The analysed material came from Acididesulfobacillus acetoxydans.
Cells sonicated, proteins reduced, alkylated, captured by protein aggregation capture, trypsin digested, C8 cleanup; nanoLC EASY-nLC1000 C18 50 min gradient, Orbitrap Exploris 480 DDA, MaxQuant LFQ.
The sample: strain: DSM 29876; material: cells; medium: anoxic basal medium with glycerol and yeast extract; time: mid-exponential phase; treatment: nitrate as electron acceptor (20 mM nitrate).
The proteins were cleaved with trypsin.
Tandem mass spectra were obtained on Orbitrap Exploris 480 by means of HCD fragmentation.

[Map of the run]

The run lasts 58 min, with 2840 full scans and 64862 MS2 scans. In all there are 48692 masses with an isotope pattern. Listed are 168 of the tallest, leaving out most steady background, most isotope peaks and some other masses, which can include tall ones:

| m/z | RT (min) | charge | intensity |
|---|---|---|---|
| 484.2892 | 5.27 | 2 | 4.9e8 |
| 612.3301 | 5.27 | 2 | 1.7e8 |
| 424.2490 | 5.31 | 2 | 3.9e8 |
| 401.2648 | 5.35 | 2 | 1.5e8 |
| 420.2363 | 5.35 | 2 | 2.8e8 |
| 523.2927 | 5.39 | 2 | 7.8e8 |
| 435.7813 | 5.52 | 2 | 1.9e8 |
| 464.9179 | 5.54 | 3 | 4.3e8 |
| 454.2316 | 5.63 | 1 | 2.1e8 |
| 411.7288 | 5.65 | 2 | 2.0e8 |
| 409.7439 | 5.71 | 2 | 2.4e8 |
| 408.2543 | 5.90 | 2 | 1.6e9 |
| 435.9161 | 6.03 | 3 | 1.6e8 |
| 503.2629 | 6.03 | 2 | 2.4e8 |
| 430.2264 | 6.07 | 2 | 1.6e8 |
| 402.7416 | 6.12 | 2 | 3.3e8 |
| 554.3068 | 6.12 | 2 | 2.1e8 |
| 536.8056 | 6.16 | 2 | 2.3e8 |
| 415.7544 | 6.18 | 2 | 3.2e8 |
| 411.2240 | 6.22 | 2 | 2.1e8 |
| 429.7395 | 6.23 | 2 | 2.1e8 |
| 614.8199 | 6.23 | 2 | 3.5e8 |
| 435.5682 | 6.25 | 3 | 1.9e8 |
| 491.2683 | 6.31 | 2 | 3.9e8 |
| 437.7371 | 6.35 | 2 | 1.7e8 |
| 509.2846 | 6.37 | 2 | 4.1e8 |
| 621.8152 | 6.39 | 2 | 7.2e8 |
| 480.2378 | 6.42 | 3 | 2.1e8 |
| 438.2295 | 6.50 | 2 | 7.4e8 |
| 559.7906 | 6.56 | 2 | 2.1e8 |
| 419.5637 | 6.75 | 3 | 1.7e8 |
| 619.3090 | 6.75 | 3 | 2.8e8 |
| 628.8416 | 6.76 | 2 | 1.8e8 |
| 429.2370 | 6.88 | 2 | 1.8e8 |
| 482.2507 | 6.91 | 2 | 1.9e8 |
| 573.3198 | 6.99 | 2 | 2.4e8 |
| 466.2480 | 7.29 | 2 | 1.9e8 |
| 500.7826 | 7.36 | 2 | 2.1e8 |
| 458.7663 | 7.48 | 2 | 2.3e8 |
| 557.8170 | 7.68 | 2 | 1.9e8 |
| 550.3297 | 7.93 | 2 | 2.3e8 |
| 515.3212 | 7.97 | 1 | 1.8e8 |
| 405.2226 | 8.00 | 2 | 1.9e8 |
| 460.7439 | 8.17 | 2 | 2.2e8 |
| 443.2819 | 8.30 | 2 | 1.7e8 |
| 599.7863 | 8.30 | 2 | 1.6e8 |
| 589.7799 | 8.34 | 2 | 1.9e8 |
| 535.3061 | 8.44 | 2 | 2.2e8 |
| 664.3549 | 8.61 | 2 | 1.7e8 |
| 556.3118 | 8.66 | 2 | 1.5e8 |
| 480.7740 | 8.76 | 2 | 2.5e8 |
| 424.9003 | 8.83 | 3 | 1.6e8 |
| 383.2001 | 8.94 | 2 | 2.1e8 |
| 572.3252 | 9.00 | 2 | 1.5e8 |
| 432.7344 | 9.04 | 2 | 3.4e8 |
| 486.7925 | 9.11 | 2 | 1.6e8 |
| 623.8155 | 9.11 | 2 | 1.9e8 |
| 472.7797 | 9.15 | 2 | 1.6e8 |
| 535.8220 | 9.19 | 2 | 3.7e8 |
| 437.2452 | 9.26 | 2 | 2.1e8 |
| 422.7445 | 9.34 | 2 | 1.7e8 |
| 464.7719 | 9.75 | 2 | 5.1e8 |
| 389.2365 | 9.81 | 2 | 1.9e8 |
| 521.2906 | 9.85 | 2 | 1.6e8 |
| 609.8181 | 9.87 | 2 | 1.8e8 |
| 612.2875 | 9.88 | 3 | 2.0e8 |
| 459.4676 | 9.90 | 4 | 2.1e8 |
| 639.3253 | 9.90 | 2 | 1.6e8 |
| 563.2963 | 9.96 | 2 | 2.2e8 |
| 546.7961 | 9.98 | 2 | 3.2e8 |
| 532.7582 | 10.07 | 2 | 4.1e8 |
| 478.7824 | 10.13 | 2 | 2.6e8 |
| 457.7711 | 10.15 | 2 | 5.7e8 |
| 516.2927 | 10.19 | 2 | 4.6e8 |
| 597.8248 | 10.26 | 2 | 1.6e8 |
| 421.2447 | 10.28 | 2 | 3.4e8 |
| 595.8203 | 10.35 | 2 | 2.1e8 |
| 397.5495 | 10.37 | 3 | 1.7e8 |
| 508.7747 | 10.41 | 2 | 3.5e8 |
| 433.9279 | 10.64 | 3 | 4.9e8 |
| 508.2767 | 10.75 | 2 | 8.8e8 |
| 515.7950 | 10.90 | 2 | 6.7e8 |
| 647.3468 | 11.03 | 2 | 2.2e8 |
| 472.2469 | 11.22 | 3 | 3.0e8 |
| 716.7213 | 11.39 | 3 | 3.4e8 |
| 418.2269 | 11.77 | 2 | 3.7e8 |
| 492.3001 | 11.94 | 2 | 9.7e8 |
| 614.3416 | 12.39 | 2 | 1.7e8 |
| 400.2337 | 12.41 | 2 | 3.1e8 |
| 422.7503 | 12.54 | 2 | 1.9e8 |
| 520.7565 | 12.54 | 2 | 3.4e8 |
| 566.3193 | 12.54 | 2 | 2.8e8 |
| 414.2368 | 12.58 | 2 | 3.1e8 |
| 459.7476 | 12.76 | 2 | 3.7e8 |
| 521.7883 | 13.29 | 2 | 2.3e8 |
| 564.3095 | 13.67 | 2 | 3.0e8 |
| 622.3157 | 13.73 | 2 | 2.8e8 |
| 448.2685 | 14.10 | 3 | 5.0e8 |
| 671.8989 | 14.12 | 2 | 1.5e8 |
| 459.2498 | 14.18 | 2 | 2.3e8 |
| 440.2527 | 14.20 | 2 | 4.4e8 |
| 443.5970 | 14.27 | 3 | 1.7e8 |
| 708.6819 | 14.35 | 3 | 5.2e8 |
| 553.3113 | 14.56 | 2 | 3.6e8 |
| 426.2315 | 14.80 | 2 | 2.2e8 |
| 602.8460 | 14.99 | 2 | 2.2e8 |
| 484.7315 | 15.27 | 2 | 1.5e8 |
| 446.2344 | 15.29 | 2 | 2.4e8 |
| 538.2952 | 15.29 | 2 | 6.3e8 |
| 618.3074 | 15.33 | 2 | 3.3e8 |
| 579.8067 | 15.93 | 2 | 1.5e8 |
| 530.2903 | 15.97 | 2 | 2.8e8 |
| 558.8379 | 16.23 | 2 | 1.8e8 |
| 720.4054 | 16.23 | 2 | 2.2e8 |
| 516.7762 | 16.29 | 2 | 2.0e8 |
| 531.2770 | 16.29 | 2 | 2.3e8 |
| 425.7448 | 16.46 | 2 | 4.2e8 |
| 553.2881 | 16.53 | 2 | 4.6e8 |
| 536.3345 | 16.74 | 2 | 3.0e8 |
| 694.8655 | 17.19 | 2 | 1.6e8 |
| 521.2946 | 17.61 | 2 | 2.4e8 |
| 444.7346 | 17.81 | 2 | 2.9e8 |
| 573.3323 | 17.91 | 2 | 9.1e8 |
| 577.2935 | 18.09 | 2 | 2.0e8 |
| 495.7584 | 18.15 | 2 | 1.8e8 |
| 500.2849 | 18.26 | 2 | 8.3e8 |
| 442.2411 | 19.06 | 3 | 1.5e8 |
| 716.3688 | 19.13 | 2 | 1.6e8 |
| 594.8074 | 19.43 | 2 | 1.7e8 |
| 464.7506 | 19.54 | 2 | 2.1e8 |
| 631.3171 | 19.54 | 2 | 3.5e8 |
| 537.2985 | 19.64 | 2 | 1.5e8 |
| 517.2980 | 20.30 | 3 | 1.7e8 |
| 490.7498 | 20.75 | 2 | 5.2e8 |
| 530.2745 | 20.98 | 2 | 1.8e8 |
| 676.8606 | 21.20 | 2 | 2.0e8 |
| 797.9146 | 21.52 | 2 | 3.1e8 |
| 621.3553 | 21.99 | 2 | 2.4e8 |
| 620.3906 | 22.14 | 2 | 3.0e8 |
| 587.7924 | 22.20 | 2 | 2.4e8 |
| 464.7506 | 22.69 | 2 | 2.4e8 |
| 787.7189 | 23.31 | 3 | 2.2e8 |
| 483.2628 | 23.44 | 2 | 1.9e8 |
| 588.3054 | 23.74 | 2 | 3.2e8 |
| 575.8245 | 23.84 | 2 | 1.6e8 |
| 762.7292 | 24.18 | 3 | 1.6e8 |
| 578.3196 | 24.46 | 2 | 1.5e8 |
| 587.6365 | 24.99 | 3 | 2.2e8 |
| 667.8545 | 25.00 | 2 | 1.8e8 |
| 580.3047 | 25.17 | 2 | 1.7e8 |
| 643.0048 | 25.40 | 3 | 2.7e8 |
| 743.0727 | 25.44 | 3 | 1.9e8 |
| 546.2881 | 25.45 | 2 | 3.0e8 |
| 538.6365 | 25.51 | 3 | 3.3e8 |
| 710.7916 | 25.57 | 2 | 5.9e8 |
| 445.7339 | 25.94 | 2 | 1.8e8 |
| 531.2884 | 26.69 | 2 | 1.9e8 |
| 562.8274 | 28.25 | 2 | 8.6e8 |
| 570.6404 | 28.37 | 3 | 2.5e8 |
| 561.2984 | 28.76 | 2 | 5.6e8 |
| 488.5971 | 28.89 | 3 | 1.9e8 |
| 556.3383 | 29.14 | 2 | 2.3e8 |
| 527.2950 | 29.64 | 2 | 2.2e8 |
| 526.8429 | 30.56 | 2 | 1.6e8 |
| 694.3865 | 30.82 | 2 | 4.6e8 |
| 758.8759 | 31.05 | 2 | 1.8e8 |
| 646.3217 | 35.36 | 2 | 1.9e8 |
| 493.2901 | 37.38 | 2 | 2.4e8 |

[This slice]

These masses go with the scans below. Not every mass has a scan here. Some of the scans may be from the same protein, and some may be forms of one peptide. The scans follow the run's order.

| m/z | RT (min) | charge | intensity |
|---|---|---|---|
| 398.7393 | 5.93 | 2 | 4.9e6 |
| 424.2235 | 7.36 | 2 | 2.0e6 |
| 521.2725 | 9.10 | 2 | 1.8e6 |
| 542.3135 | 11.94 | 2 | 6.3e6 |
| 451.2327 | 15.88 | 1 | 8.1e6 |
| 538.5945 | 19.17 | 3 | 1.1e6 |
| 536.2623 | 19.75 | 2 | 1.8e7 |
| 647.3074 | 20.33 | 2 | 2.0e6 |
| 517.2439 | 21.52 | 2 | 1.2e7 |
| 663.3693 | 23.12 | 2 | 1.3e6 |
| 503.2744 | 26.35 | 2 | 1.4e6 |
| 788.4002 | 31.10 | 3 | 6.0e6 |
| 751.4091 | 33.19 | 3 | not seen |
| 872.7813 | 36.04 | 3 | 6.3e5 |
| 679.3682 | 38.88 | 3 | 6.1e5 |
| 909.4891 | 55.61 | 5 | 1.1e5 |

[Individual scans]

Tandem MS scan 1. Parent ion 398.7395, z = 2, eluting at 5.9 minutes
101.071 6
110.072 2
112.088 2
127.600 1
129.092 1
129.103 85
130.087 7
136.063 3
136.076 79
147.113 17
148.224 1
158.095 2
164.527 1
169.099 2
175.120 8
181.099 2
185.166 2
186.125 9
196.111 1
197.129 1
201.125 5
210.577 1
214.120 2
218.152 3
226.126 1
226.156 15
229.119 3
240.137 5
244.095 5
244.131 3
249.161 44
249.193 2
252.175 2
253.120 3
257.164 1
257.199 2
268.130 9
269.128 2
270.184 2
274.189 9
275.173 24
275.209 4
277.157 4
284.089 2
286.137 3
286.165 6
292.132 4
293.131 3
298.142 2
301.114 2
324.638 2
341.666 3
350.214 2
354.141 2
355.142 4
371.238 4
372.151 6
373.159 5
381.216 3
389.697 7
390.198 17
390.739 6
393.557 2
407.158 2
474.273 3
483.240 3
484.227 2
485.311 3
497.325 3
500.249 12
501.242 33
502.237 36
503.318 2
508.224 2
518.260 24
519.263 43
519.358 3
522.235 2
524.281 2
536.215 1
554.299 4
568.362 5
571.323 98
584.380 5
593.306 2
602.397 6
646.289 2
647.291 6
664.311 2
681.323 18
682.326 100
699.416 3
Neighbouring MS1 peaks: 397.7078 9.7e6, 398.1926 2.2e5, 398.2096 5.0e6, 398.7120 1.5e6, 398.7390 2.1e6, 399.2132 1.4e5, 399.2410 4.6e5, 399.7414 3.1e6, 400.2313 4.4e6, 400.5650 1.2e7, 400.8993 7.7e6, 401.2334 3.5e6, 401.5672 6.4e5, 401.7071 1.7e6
Sequences that fit:
1) DLAPRPK (85%)
Fragment ions:
- 147.11: y1 +K
- 497.33: y4 +PRP
- 249.16: y4++
- 568.36: y5 +A
- 229.12: b2 +DL
- 277.16: b5++ +APR
- 129.10: y1-H2O
- 130.09: y1-NH3
- 226.16: y2-H2O
- 201.13: a2
- 112.09: immonium R-NH3

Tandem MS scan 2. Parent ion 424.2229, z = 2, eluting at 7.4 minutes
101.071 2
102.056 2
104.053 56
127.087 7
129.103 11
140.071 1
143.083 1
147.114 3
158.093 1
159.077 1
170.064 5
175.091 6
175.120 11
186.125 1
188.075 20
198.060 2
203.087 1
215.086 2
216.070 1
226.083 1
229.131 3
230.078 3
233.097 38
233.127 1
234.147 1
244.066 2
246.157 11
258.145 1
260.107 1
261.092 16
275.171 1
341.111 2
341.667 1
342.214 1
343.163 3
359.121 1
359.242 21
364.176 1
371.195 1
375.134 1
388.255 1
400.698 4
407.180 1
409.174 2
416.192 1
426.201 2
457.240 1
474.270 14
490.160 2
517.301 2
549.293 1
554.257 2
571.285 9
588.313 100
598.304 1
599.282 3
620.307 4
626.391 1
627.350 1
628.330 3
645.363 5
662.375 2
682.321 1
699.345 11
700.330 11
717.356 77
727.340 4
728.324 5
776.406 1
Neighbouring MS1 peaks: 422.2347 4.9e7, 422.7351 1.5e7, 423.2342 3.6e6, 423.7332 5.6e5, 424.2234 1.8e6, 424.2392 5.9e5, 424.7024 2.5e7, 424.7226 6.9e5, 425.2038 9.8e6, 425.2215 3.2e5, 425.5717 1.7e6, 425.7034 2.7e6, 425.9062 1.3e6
Sequences that fit:
1) AMQELQK (99%)
Fragment ions:
- 147.11: y1 +K
- 275.17: y2 +Q
- 388.26: y3 +L
- 517.30: y4 +E
- 645.36: y5 +Q
- 776.41: y6 +M
- 203.09: b2 +AM
- 129.10: y1-H2O
- 258.15: y2-NH3
- 627.35: y5-H2O
- 628.33: y5-NH3
- 175.09: a2
- 101.07: immonium Q
- 102.06: immonium E
- 104.05: immonium M
Likely interfering peptide: MENDIAR (2+), giving y1 175.12, y2 246.16, b2 261.09, y3 359.24, b3 375.13, y4 474.27, b4 490.16, y5 588.31, y6 717.36

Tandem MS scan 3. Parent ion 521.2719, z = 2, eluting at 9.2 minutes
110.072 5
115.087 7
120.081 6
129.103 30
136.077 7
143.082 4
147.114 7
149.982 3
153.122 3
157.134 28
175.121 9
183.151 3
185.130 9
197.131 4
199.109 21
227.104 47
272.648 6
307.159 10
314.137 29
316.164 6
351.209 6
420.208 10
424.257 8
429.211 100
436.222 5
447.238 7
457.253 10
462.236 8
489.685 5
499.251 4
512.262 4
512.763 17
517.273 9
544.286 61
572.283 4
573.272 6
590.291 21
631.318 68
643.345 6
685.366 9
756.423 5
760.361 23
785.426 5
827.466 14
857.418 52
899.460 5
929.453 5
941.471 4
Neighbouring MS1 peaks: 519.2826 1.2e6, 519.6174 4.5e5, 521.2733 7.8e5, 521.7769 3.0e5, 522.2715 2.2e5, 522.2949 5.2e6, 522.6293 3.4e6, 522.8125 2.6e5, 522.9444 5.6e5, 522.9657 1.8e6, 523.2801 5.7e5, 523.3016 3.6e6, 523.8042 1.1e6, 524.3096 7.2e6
Sequences that fit:
1) ALPESPGASGR (99%)
Fragment ions:
- 175.12: y1 +R
- 447.24: y5
- 544.29: y6 +P
- 272.65: y6++
- 631.32: y7 +S
- 316.16: y7++
- 760.36: y8 +E
- 857.42: y9 +P
- 429.21: y9++
- 185.13: b2 +AL
- 307.16: y7-H2O++
- 420.21: y9-H2O++
- 157.13: a2
- 512.26: p-H2O++
- 512.76: p-NH3++
- 199.11: int. PE-CO
- 227.10: int. PE
- 314.14: int. PES

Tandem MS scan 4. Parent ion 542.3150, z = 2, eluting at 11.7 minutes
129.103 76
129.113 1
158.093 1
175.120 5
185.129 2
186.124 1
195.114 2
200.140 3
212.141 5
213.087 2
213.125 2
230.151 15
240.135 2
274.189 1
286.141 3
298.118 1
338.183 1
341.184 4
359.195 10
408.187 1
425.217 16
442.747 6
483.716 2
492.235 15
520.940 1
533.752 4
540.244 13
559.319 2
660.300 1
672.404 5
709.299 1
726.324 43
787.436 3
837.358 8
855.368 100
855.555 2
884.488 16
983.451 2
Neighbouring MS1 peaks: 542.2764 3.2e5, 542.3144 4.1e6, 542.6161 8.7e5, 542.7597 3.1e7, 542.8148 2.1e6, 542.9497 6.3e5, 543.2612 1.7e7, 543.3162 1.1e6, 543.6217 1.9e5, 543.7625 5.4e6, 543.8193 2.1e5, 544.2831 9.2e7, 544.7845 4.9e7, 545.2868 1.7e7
Sequences that fit:
1) AKPDLGVEVR (90%)
Fragment ions:
- 175.12: y1 +R
- 274.19: y2 +V
- 559.32: y5 +GVE
- 672.40: y6 +L
- 787.44: y7 +D
- 884.49: y8 +P
- 442.75: y8++
- 200.14: b2 +AK
- 158.09: y1-NH3
- 129.11: immonium R
Likely interfering peptide: TKEWDSYR (2+), giving b2 230.15, y2 338.18, b3 359.20, y3 425.22, y4 540.24, b5 660.30, y5 726.32, y6 855.37

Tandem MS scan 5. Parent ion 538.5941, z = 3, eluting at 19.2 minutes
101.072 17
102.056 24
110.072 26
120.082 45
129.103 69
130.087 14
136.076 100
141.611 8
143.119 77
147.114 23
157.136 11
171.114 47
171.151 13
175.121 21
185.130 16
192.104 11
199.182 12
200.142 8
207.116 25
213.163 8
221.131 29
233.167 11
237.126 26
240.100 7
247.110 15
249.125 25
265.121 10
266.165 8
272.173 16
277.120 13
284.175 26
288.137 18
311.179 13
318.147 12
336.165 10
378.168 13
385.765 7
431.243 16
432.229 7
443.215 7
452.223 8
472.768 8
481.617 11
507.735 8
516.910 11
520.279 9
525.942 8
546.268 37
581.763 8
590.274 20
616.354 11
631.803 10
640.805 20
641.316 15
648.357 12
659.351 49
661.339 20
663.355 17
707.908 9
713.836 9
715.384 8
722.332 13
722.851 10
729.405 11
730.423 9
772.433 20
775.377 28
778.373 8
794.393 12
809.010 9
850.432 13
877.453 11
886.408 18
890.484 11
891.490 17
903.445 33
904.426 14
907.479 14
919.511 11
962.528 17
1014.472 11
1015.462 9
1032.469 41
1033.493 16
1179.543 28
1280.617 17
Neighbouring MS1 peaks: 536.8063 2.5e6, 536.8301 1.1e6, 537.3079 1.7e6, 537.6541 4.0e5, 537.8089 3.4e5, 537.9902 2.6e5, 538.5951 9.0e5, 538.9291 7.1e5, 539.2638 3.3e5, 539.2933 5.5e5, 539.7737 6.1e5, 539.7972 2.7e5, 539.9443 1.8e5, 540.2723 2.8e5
Sequences that fit:
1) VAYTFEQNTEFHK (99%)
Fragment ions:
- 147.11: y1 +K
- 284.18: y2 +H
- 431.24: y3 +F
- 661.34: y5 +TE
- 775.38: y6 +N
- 903.45: y7 +Q
- 452.22: y7++
- 1032.47: y8 +E
- 1179.54: y9 +F
- 590.27: y9++
- 1280.62: y10 +T
- 640.81: y10++
- 722.33: y11++ +Y
- 171.11: b2 +VA
- 129.10: y1-H2O
- 130.09: y1-NH3
- 266.17: y2-H2O
- 886.41: y7-NH3
- 443.22: y7-H2O++
- 1014.47: y8-H2O
- 1015.46: y8-NH3
- 507.74: y8-H2O++
- 581.76: y9-NH3++
- 631.80: y10-H2O++
- 713.84: y11-NH3++
- 143.12: a2
- 221.13: int. TF-CO
- 237.13: int. YT-CO
- 247.11: int. YT-H2O
- 249.13: int. TF
- 265.12: int. YT
- 277.12: int. FE
- 378.17: int. TFE
- 101.07: immonium Q
- 102.06: immonium E
- 110.07: immonium H
- 120.08: immonium F
- 136.08: immonium Y
Likely interfering peptide: GTFIINGAER (2+), giving y1 175.12, y5 546.27, y6 659.35, y7 772.43, y8 919.51

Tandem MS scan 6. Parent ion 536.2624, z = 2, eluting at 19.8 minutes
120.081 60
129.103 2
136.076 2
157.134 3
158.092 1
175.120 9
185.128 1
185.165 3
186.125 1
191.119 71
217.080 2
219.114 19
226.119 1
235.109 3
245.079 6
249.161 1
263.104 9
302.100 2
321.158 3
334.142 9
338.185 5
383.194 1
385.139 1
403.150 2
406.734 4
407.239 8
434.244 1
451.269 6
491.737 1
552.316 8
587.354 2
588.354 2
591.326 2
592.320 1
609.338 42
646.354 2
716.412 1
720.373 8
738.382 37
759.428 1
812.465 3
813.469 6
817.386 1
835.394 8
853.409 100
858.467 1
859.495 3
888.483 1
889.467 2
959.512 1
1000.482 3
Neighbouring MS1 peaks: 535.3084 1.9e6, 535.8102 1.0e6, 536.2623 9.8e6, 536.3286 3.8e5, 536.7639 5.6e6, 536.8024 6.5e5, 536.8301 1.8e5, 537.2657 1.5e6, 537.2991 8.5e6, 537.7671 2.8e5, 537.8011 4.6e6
Sequences that fit:
1) AFDEGTLYR (99%)
Fragment ions:
- 175.12: y1 +R
- 338.19: y2 +Y
- 451.27: y3 +L
- 552.32: y4 +T
- 609.34: y5 +G
- 738.38: y6 +E
- 853.41: y7 +D
- 1000.48: y8 +F
- 219.11: b2 +AF
- 334.14: b3 +D
- 158.09: y1-NH3
- 321.16: y2-NH3
- 434.24: y3-NH3
- 591.33: y5-H2O
- 720.37: y6-H2O
- 835.39: y7-H2O
- 491.74: y8-H2O++
- 191.12: a2
- 235.11: int. FD-CO
- 245.08: int. DE
- 263.10: int. FD
- 302.10: int. DEG
- 403.15: int. DEGT
- 120.08: immonium F
- 136.08: immonium Y

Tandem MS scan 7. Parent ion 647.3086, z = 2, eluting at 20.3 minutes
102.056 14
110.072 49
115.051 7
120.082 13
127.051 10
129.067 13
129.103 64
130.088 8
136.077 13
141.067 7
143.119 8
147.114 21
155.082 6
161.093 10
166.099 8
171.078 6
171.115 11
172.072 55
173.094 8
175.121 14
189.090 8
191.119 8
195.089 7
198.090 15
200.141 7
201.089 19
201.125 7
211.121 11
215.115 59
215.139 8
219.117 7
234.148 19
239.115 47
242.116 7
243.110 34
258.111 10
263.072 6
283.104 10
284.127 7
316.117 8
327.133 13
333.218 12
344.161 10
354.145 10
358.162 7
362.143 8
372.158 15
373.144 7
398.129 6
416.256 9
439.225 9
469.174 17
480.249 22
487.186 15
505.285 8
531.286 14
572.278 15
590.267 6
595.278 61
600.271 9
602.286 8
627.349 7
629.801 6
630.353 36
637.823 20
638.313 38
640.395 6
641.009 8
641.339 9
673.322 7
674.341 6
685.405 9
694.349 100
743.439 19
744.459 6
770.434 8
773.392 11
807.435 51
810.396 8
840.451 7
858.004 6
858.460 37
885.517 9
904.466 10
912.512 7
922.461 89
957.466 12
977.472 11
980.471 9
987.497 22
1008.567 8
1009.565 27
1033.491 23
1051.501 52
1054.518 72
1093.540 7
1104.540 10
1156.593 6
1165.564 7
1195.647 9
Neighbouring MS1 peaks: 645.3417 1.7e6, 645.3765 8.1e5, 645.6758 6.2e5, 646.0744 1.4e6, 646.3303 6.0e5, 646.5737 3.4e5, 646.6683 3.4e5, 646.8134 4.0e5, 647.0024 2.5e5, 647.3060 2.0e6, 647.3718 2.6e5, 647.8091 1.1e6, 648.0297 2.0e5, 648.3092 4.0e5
Sequences that fit:
1) GGGAEDIVDM[Oxidation]VSK (99%)
Fragment ions:
- 147.11: y1 +K
- 234.15: y2 +S
- 333.22: y3 +V
- 480.25: y4 +M[Oxidation]
- 595.28: y5 +D
- 694.35: y6 +V
- 807.44: y7 +I
- 922.46: y8 +D
- 1051.50: y9 +E
- 115.05: b2 +GG
- 172.07: b3 +G
- 243.11: b4 +A
- 372.16: b5 +E
- 487.19: b6 +D
- 600.27: b7 +I
- 129.10: y1-H2O
- 130.09: y1-NH3
- 416.26: y4-CH4SO
- 630.35: y6-CH4SO
- 743.44: y7-CH4SO
- 858.46: y8-CH4SO
- 904.47: y8-H2O
- 1033.49: y9-H2O
- 1104.54: y10-H2O
- 354.15: b5-H2O
- 469.17: b6-H2O
- 215.12: a4
- 344.16: a5
- 638.31: p-H2O++
- 258.11: int. GAE
- 316.12: int. AED
- 358.16: int. EDI
- 362.14: int. VDM[Oxidation]
- 102.06: immonium E

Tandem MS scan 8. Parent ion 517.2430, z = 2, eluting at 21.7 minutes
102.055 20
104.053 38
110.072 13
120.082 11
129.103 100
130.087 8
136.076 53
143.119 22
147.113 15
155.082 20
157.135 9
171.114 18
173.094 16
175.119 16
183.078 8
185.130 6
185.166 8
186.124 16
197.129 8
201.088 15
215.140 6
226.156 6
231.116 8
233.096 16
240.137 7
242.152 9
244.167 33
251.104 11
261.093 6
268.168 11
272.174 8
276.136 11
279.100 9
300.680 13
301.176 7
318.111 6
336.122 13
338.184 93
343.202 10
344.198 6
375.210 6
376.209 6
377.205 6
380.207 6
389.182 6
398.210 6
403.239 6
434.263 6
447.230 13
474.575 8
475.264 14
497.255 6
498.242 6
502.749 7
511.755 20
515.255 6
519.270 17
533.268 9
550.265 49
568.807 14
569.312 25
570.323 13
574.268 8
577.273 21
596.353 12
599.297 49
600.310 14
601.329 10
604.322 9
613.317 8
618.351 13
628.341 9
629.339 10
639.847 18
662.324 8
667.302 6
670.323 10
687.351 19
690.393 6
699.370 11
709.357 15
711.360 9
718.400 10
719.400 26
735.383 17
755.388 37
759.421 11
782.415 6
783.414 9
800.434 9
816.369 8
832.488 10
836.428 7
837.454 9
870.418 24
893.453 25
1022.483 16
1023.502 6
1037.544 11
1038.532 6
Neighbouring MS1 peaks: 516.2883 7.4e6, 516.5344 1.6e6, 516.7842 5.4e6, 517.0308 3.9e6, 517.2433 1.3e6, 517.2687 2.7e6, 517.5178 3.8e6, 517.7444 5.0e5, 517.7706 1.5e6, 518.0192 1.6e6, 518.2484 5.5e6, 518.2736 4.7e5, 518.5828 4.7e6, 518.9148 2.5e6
Sequences that fit:
1) YDGVGFGYR (99%)
Fragment ions:
- 175.12: y1 +R
- 338.18: y2 +Y
- 599.30: y5 +GFG
- 755.39: y7 +GV
- 870.42: y8 +D
- 279.10: b2 +YD
- 336.12: b3 +G
- 261.09: b2-H2O
- 318.11: b3-H2O
- 251.10: a2
- 120.08: immonium F
- 136.08: immonium Y
Likely interfering peptide: QFKEIPGIMEGTGKPDYR (4+), giving b2 276.14, y4 550.27, y6 735.38, b7 800.43, y7 836.43, y8 893.45

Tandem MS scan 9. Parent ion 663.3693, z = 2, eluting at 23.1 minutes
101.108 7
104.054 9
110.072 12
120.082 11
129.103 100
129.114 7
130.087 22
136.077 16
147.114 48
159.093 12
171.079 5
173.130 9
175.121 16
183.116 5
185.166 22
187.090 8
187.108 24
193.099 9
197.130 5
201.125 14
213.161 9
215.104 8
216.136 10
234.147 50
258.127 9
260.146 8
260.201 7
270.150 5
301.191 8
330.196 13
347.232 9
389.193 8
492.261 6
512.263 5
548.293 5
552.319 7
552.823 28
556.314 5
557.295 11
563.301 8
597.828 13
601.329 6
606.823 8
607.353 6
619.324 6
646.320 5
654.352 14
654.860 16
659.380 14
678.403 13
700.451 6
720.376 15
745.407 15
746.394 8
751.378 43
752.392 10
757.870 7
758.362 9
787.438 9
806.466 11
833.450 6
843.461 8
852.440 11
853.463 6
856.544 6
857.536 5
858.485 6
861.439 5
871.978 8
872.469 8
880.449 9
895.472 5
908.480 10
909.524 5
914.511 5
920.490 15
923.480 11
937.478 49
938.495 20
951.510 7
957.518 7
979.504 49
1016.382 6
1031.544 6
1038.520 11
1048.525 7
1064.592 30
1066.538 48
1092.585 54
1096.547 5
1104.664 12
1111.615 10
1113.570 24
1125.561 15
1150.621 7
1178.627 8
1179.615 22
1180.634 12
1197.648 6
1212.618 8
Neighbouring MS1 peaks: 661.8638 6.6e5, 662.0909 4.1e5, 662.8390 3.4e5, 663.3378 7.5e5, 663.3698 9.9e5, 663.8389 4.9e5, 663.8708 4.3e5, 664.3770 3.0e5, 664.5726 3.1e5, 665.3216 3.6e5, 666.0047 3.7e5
Sequences that fit:
1) LVNFRDYALSK (99%)
Fragment ions:
- 147.11: y1 +K
- 234.15: y2 +S
- 347.23: y3 +L
- 1113.57: y9
- 557.30: y9++
- 1212.62: y10 +V
- 606.82: y10++
- 213.16: b2 +LV
- 745.41: b6
- 908.48: b7 +Y
- 979.50: b8 +A
- 1092.59: b9 +L
- 1179.62: b10 +S
- 129.10: y1-H2O
- 130.09: y1-NH3
- 216.14: y2-H2O
- 1096.55: y9-NH3
- 548.29: y9-H2O++
- 597.83: y10-H2O++
- 185.17: a2
- 951.51: a8
- 1064.59: a9
- 654.35: p-H2O++
- 654.86: p-NH3++
- 101.11: immonium K
- 120.08: immonium F
- 129.11: immonium R
- 136.08: immonium Y

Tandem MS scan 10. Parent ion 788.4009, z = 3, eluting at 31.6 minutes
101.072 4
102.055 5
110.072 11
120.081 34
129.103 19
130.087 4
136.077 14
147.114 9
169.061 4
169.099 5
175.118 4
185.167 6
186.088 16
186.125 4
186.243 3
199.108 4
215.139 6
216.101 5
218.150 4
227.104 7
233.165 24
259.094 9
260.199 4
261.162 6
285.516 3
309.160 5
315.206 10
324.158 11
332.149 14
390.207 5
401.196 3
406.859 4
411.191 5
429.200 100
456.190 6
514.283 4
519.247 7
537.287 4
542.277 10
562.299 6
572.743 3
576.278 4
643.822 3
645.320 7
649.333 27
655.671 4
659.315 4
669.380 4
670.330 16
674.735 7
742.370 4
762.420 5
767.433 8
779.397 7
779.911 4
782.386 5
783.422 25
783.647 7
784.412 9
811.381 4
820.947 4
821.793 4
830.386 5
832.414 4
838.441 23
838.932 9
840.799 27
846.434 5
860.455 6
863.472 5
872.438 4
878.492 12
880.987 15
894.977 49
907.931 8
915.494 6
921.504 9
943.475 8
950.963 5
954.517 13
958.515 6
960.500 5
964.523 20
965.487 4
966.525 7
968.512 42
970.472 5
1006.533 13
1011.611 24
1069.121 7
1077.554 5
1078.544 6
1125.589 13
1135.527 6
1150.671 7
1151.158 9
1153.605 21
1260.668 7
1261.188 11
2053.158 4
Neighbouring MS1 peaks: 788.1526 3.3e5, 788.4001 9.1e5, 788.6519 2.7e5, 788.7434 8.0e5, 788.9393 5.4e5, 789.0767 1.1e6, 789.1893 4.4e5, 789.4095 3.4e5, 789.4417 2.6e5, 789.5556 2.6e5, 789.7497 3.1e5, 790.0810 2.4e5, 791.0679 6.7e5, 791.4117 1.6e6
Sequences that fit: unidentified

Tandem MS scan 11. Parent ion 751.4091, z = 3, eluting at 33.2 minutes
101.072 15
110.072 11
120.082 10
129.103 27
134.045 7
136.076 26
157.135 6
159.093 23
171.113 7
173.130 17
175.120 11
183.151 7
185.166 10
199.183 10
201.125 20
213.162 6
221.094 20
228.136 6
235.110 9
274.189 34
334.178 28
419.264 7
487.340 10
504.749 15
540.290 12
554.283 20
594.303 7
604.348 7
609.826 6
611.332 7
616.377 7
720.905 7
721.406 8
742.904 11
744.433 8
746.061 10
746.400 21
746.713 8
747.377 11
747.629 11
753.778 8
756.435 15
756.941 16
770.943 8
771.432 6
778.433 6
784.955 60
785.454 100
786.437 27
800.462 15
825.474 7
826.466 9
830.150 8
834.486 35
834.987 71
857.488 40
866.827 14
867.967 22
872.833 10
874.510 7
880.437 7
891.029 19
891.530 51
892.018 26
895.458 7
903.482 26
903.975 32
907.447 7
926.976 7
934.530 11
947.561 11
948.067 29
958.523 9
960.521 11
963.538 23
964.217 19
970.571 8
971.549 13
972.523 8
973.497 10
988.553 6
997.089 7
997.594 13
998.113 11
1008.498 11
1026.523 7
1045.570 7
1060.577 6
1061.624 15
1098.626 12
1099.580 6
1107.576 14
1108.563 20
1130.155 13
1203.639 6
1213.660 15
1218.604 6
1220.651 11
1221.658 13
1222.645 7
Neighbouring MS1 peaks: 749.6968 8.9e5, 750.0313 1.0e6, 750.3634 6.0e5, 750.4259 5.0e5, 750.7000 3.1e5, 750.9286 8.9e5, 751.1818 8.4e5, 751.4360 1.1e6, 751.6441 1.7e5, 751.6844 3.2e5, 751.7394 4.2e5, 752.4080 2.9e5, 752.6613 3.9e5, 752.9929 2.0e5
Sequences that fit:
1) YGLIAYASSLDQIGPVSKDVR (99%)
Fragment ions:
- 175.12: y1 +R
- 274.19: y2 +V
- 604.35: y5 +SKD
- 800.46: y7 +PV
- 857.49: y8 +G
- 970.57: y9 +I
- 1098.63: y10 +Q
- 1213.66: y11 +D
- 786.44: y15++
- 867.97: y16++ +Y
- 903.48: y17++ +A
- 221.09: b2 +YG
- 334.18: b3 +L
- 101.07: immonium Q
- 136.08: immonium Y
Likely interfering peptide: LSWQDIHQVILVGGSTRVPAVQEAIRK (4+), giving b2 201.13, y4 487.34, b7 880.44, b8 1008.50, b10 1220.65

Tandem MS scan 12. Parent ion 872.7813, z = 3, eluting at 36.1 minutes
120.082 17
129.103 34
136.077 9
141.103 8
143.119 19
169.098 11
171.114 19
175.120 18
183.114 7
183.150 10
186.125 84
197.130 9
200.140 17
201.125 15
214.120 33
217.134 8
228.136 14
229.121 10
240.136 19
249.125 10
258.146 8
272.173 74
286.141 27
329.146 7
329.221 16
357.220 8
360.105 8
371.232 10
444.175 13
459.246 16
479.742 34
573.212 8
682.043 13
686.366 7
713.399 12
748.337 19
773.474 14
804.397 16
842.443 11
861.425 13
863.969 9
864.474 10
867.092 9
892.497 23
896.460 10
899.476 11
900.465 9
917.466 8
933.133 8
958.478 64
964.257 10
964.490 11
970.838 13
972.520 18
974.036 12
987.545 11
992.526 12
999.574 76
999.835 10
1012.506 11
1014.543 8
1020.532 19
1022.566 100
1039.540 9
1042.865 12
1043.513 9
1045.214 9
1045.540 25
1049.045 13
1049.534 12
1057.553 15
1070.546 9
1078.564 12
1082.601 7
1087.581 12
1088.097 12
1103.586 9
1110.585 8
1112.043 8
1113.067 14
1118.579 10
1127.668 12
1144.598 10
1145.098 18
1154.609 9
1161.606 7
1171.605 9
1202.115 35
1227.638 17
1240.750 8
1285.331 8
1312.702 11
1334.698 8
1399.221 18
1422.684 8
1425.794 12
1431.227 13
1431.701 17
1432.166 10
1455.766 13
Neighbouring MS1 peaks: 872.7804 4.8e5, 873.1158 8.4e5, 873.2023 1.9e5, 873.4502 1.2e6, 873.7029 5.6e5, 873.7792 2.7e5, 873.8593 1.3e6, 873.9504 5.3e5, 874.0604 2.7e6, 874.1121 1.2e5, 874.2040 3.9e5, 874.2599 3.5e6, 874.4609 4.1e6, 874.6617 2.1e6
Sequences that fit:
1) NVDDEPYGGGAGMLLKPEPLFAAVR (90%)
Fragment ions:
- 175.12: y1 +R
- 773.47: y7
- 999.57: y9 +PE
- 1127.67: y10 +K
- 1240.75: y11 +L
- 892.50: y18++
- 974.04: y19++ +Y
- 1022.57: y20++ +P
- 1144.60: y22++ +DE
- 1202.12: y23++ +D
- 214.12: b2 +NV
- 329.15: b3 +D
- 444.18: b4 +D
- 573.21: b5 +E
- 1078.56: y21-NH3++
- 186.13: a2
- 867.09: p-NH3+++
- 360.11: int. DDE
- 120.08: immonium F
- 136.08: immonium Y
- 1145.10: y22++ iso1

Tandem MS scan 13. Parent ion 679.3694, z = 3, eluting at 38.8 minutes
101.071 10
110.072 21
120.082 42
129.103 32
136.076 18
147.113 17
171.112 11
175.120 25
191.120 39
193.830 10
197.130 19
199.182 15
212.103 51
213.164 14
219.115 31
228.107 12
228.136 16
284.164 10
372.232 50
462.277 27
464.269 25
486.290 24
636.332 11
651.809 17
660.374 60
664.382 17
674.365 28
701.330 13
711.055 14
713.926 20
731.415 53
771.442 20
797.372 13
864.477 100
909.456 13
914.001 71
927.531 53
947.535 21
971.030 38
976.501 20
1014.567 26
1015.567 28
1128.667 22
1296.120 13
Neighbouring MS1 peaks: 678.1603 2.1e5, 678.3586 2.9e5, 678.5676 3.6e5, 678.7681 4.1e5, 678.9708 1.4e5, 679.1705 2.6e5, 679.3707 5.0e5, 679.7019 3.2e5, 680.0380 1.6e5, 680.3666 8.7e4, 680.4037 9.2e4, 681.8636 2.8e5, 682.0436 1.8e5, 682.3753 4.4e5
Sequences that fit:
1) AFAEYDVLLSPVAPTPAFK (90%)
Fragment ions:
- 147.11: y1 +K
- 462.28: y4 +PAF
- 660.37: y6 +PT
- 731.42: y7 +A
- 927.53: y9 +PV
- 464.27: y9++
- 1014.57: y10 +S
- 219.12: b2 +AF
- 129.10: y1-H2O
- 191.12: a2
- 284.16: int. SPV
- 120.08: immonium F
- 136.08: immonium Y
- 1015.57: y10 iso1

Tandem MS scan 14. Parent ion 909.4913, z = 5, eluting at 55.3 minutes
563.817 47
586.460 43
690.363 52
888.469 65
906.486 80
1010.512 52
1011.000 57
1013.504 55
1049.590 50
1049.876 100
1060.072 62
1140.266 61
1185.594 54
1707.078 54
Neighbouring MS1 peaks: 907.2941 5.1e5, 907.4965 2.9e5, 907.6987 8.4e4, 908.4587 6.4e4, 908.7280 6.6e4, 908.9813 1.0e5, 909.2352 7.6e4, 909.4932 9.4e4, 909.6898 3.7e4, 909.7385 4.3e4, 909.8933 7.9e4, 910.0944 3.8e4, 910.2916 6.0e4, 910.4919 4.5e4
Sequences that fit: unknown

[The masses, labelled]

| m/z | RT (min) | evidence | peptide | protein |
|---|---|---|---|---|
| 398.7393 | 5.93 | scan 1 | DLAPRPK | trmD |
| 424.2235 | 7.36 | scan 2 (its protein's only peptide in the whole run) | AMQELQK | Nucleoside recognition (A0A8S0W8T2) (rests on one peptide) |
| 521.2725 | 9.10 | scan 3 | ALPESPGASGR | trmD |
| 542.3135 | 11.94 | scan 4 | AKPDLGVEVR | gatA |
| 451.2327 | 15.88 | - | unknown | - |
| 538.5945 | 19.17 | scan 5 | VAYTFEQNTEFHK | gatA |
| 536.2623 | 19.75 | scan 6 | AFDEGTLYR | gatA |
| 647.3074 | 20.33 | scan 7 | GGGAEDIVDM[Oxidation]VSK | gatA |
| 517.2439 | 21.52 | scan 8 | YDGVGFGYR | gatA |
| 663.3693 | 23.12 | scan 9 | LVNFRDYALSK | trmD |
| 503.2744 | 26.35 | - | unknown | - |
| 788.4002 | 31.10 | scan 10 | unknown | - |
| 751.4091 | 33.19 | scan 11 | YGLIAYASSLDQIGPVSKDVR | gatA |
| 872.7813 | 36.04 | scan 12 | NVDDEPYGGGAGMLLKPEPLFAAVR | trmD |
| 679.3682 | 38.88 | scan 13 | AFAEYDVLLSPVAPTPAFK | gatA |
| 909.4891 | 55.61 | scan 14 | unknown | - |

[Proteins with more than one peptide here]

- Scans 1, 3, 9 and 12: 4 peptides of tRNA (guanine-N(1)-)-methyltransferase (trmD, A0A8S0X0Q5). These scans cover residues 34-44, 47-82 and 255-261 of its 283 residues.
- Scans 4, 5, 6, 7, 8, 11 and 13: 7 peptides of Glutamyl-tRNA(Gln) amidotransferase subunit A (gatA, A0A8S0Y3T6). These scans cover residues 201-221, 324-345, 392-410 and 459-490 of its 496 residues.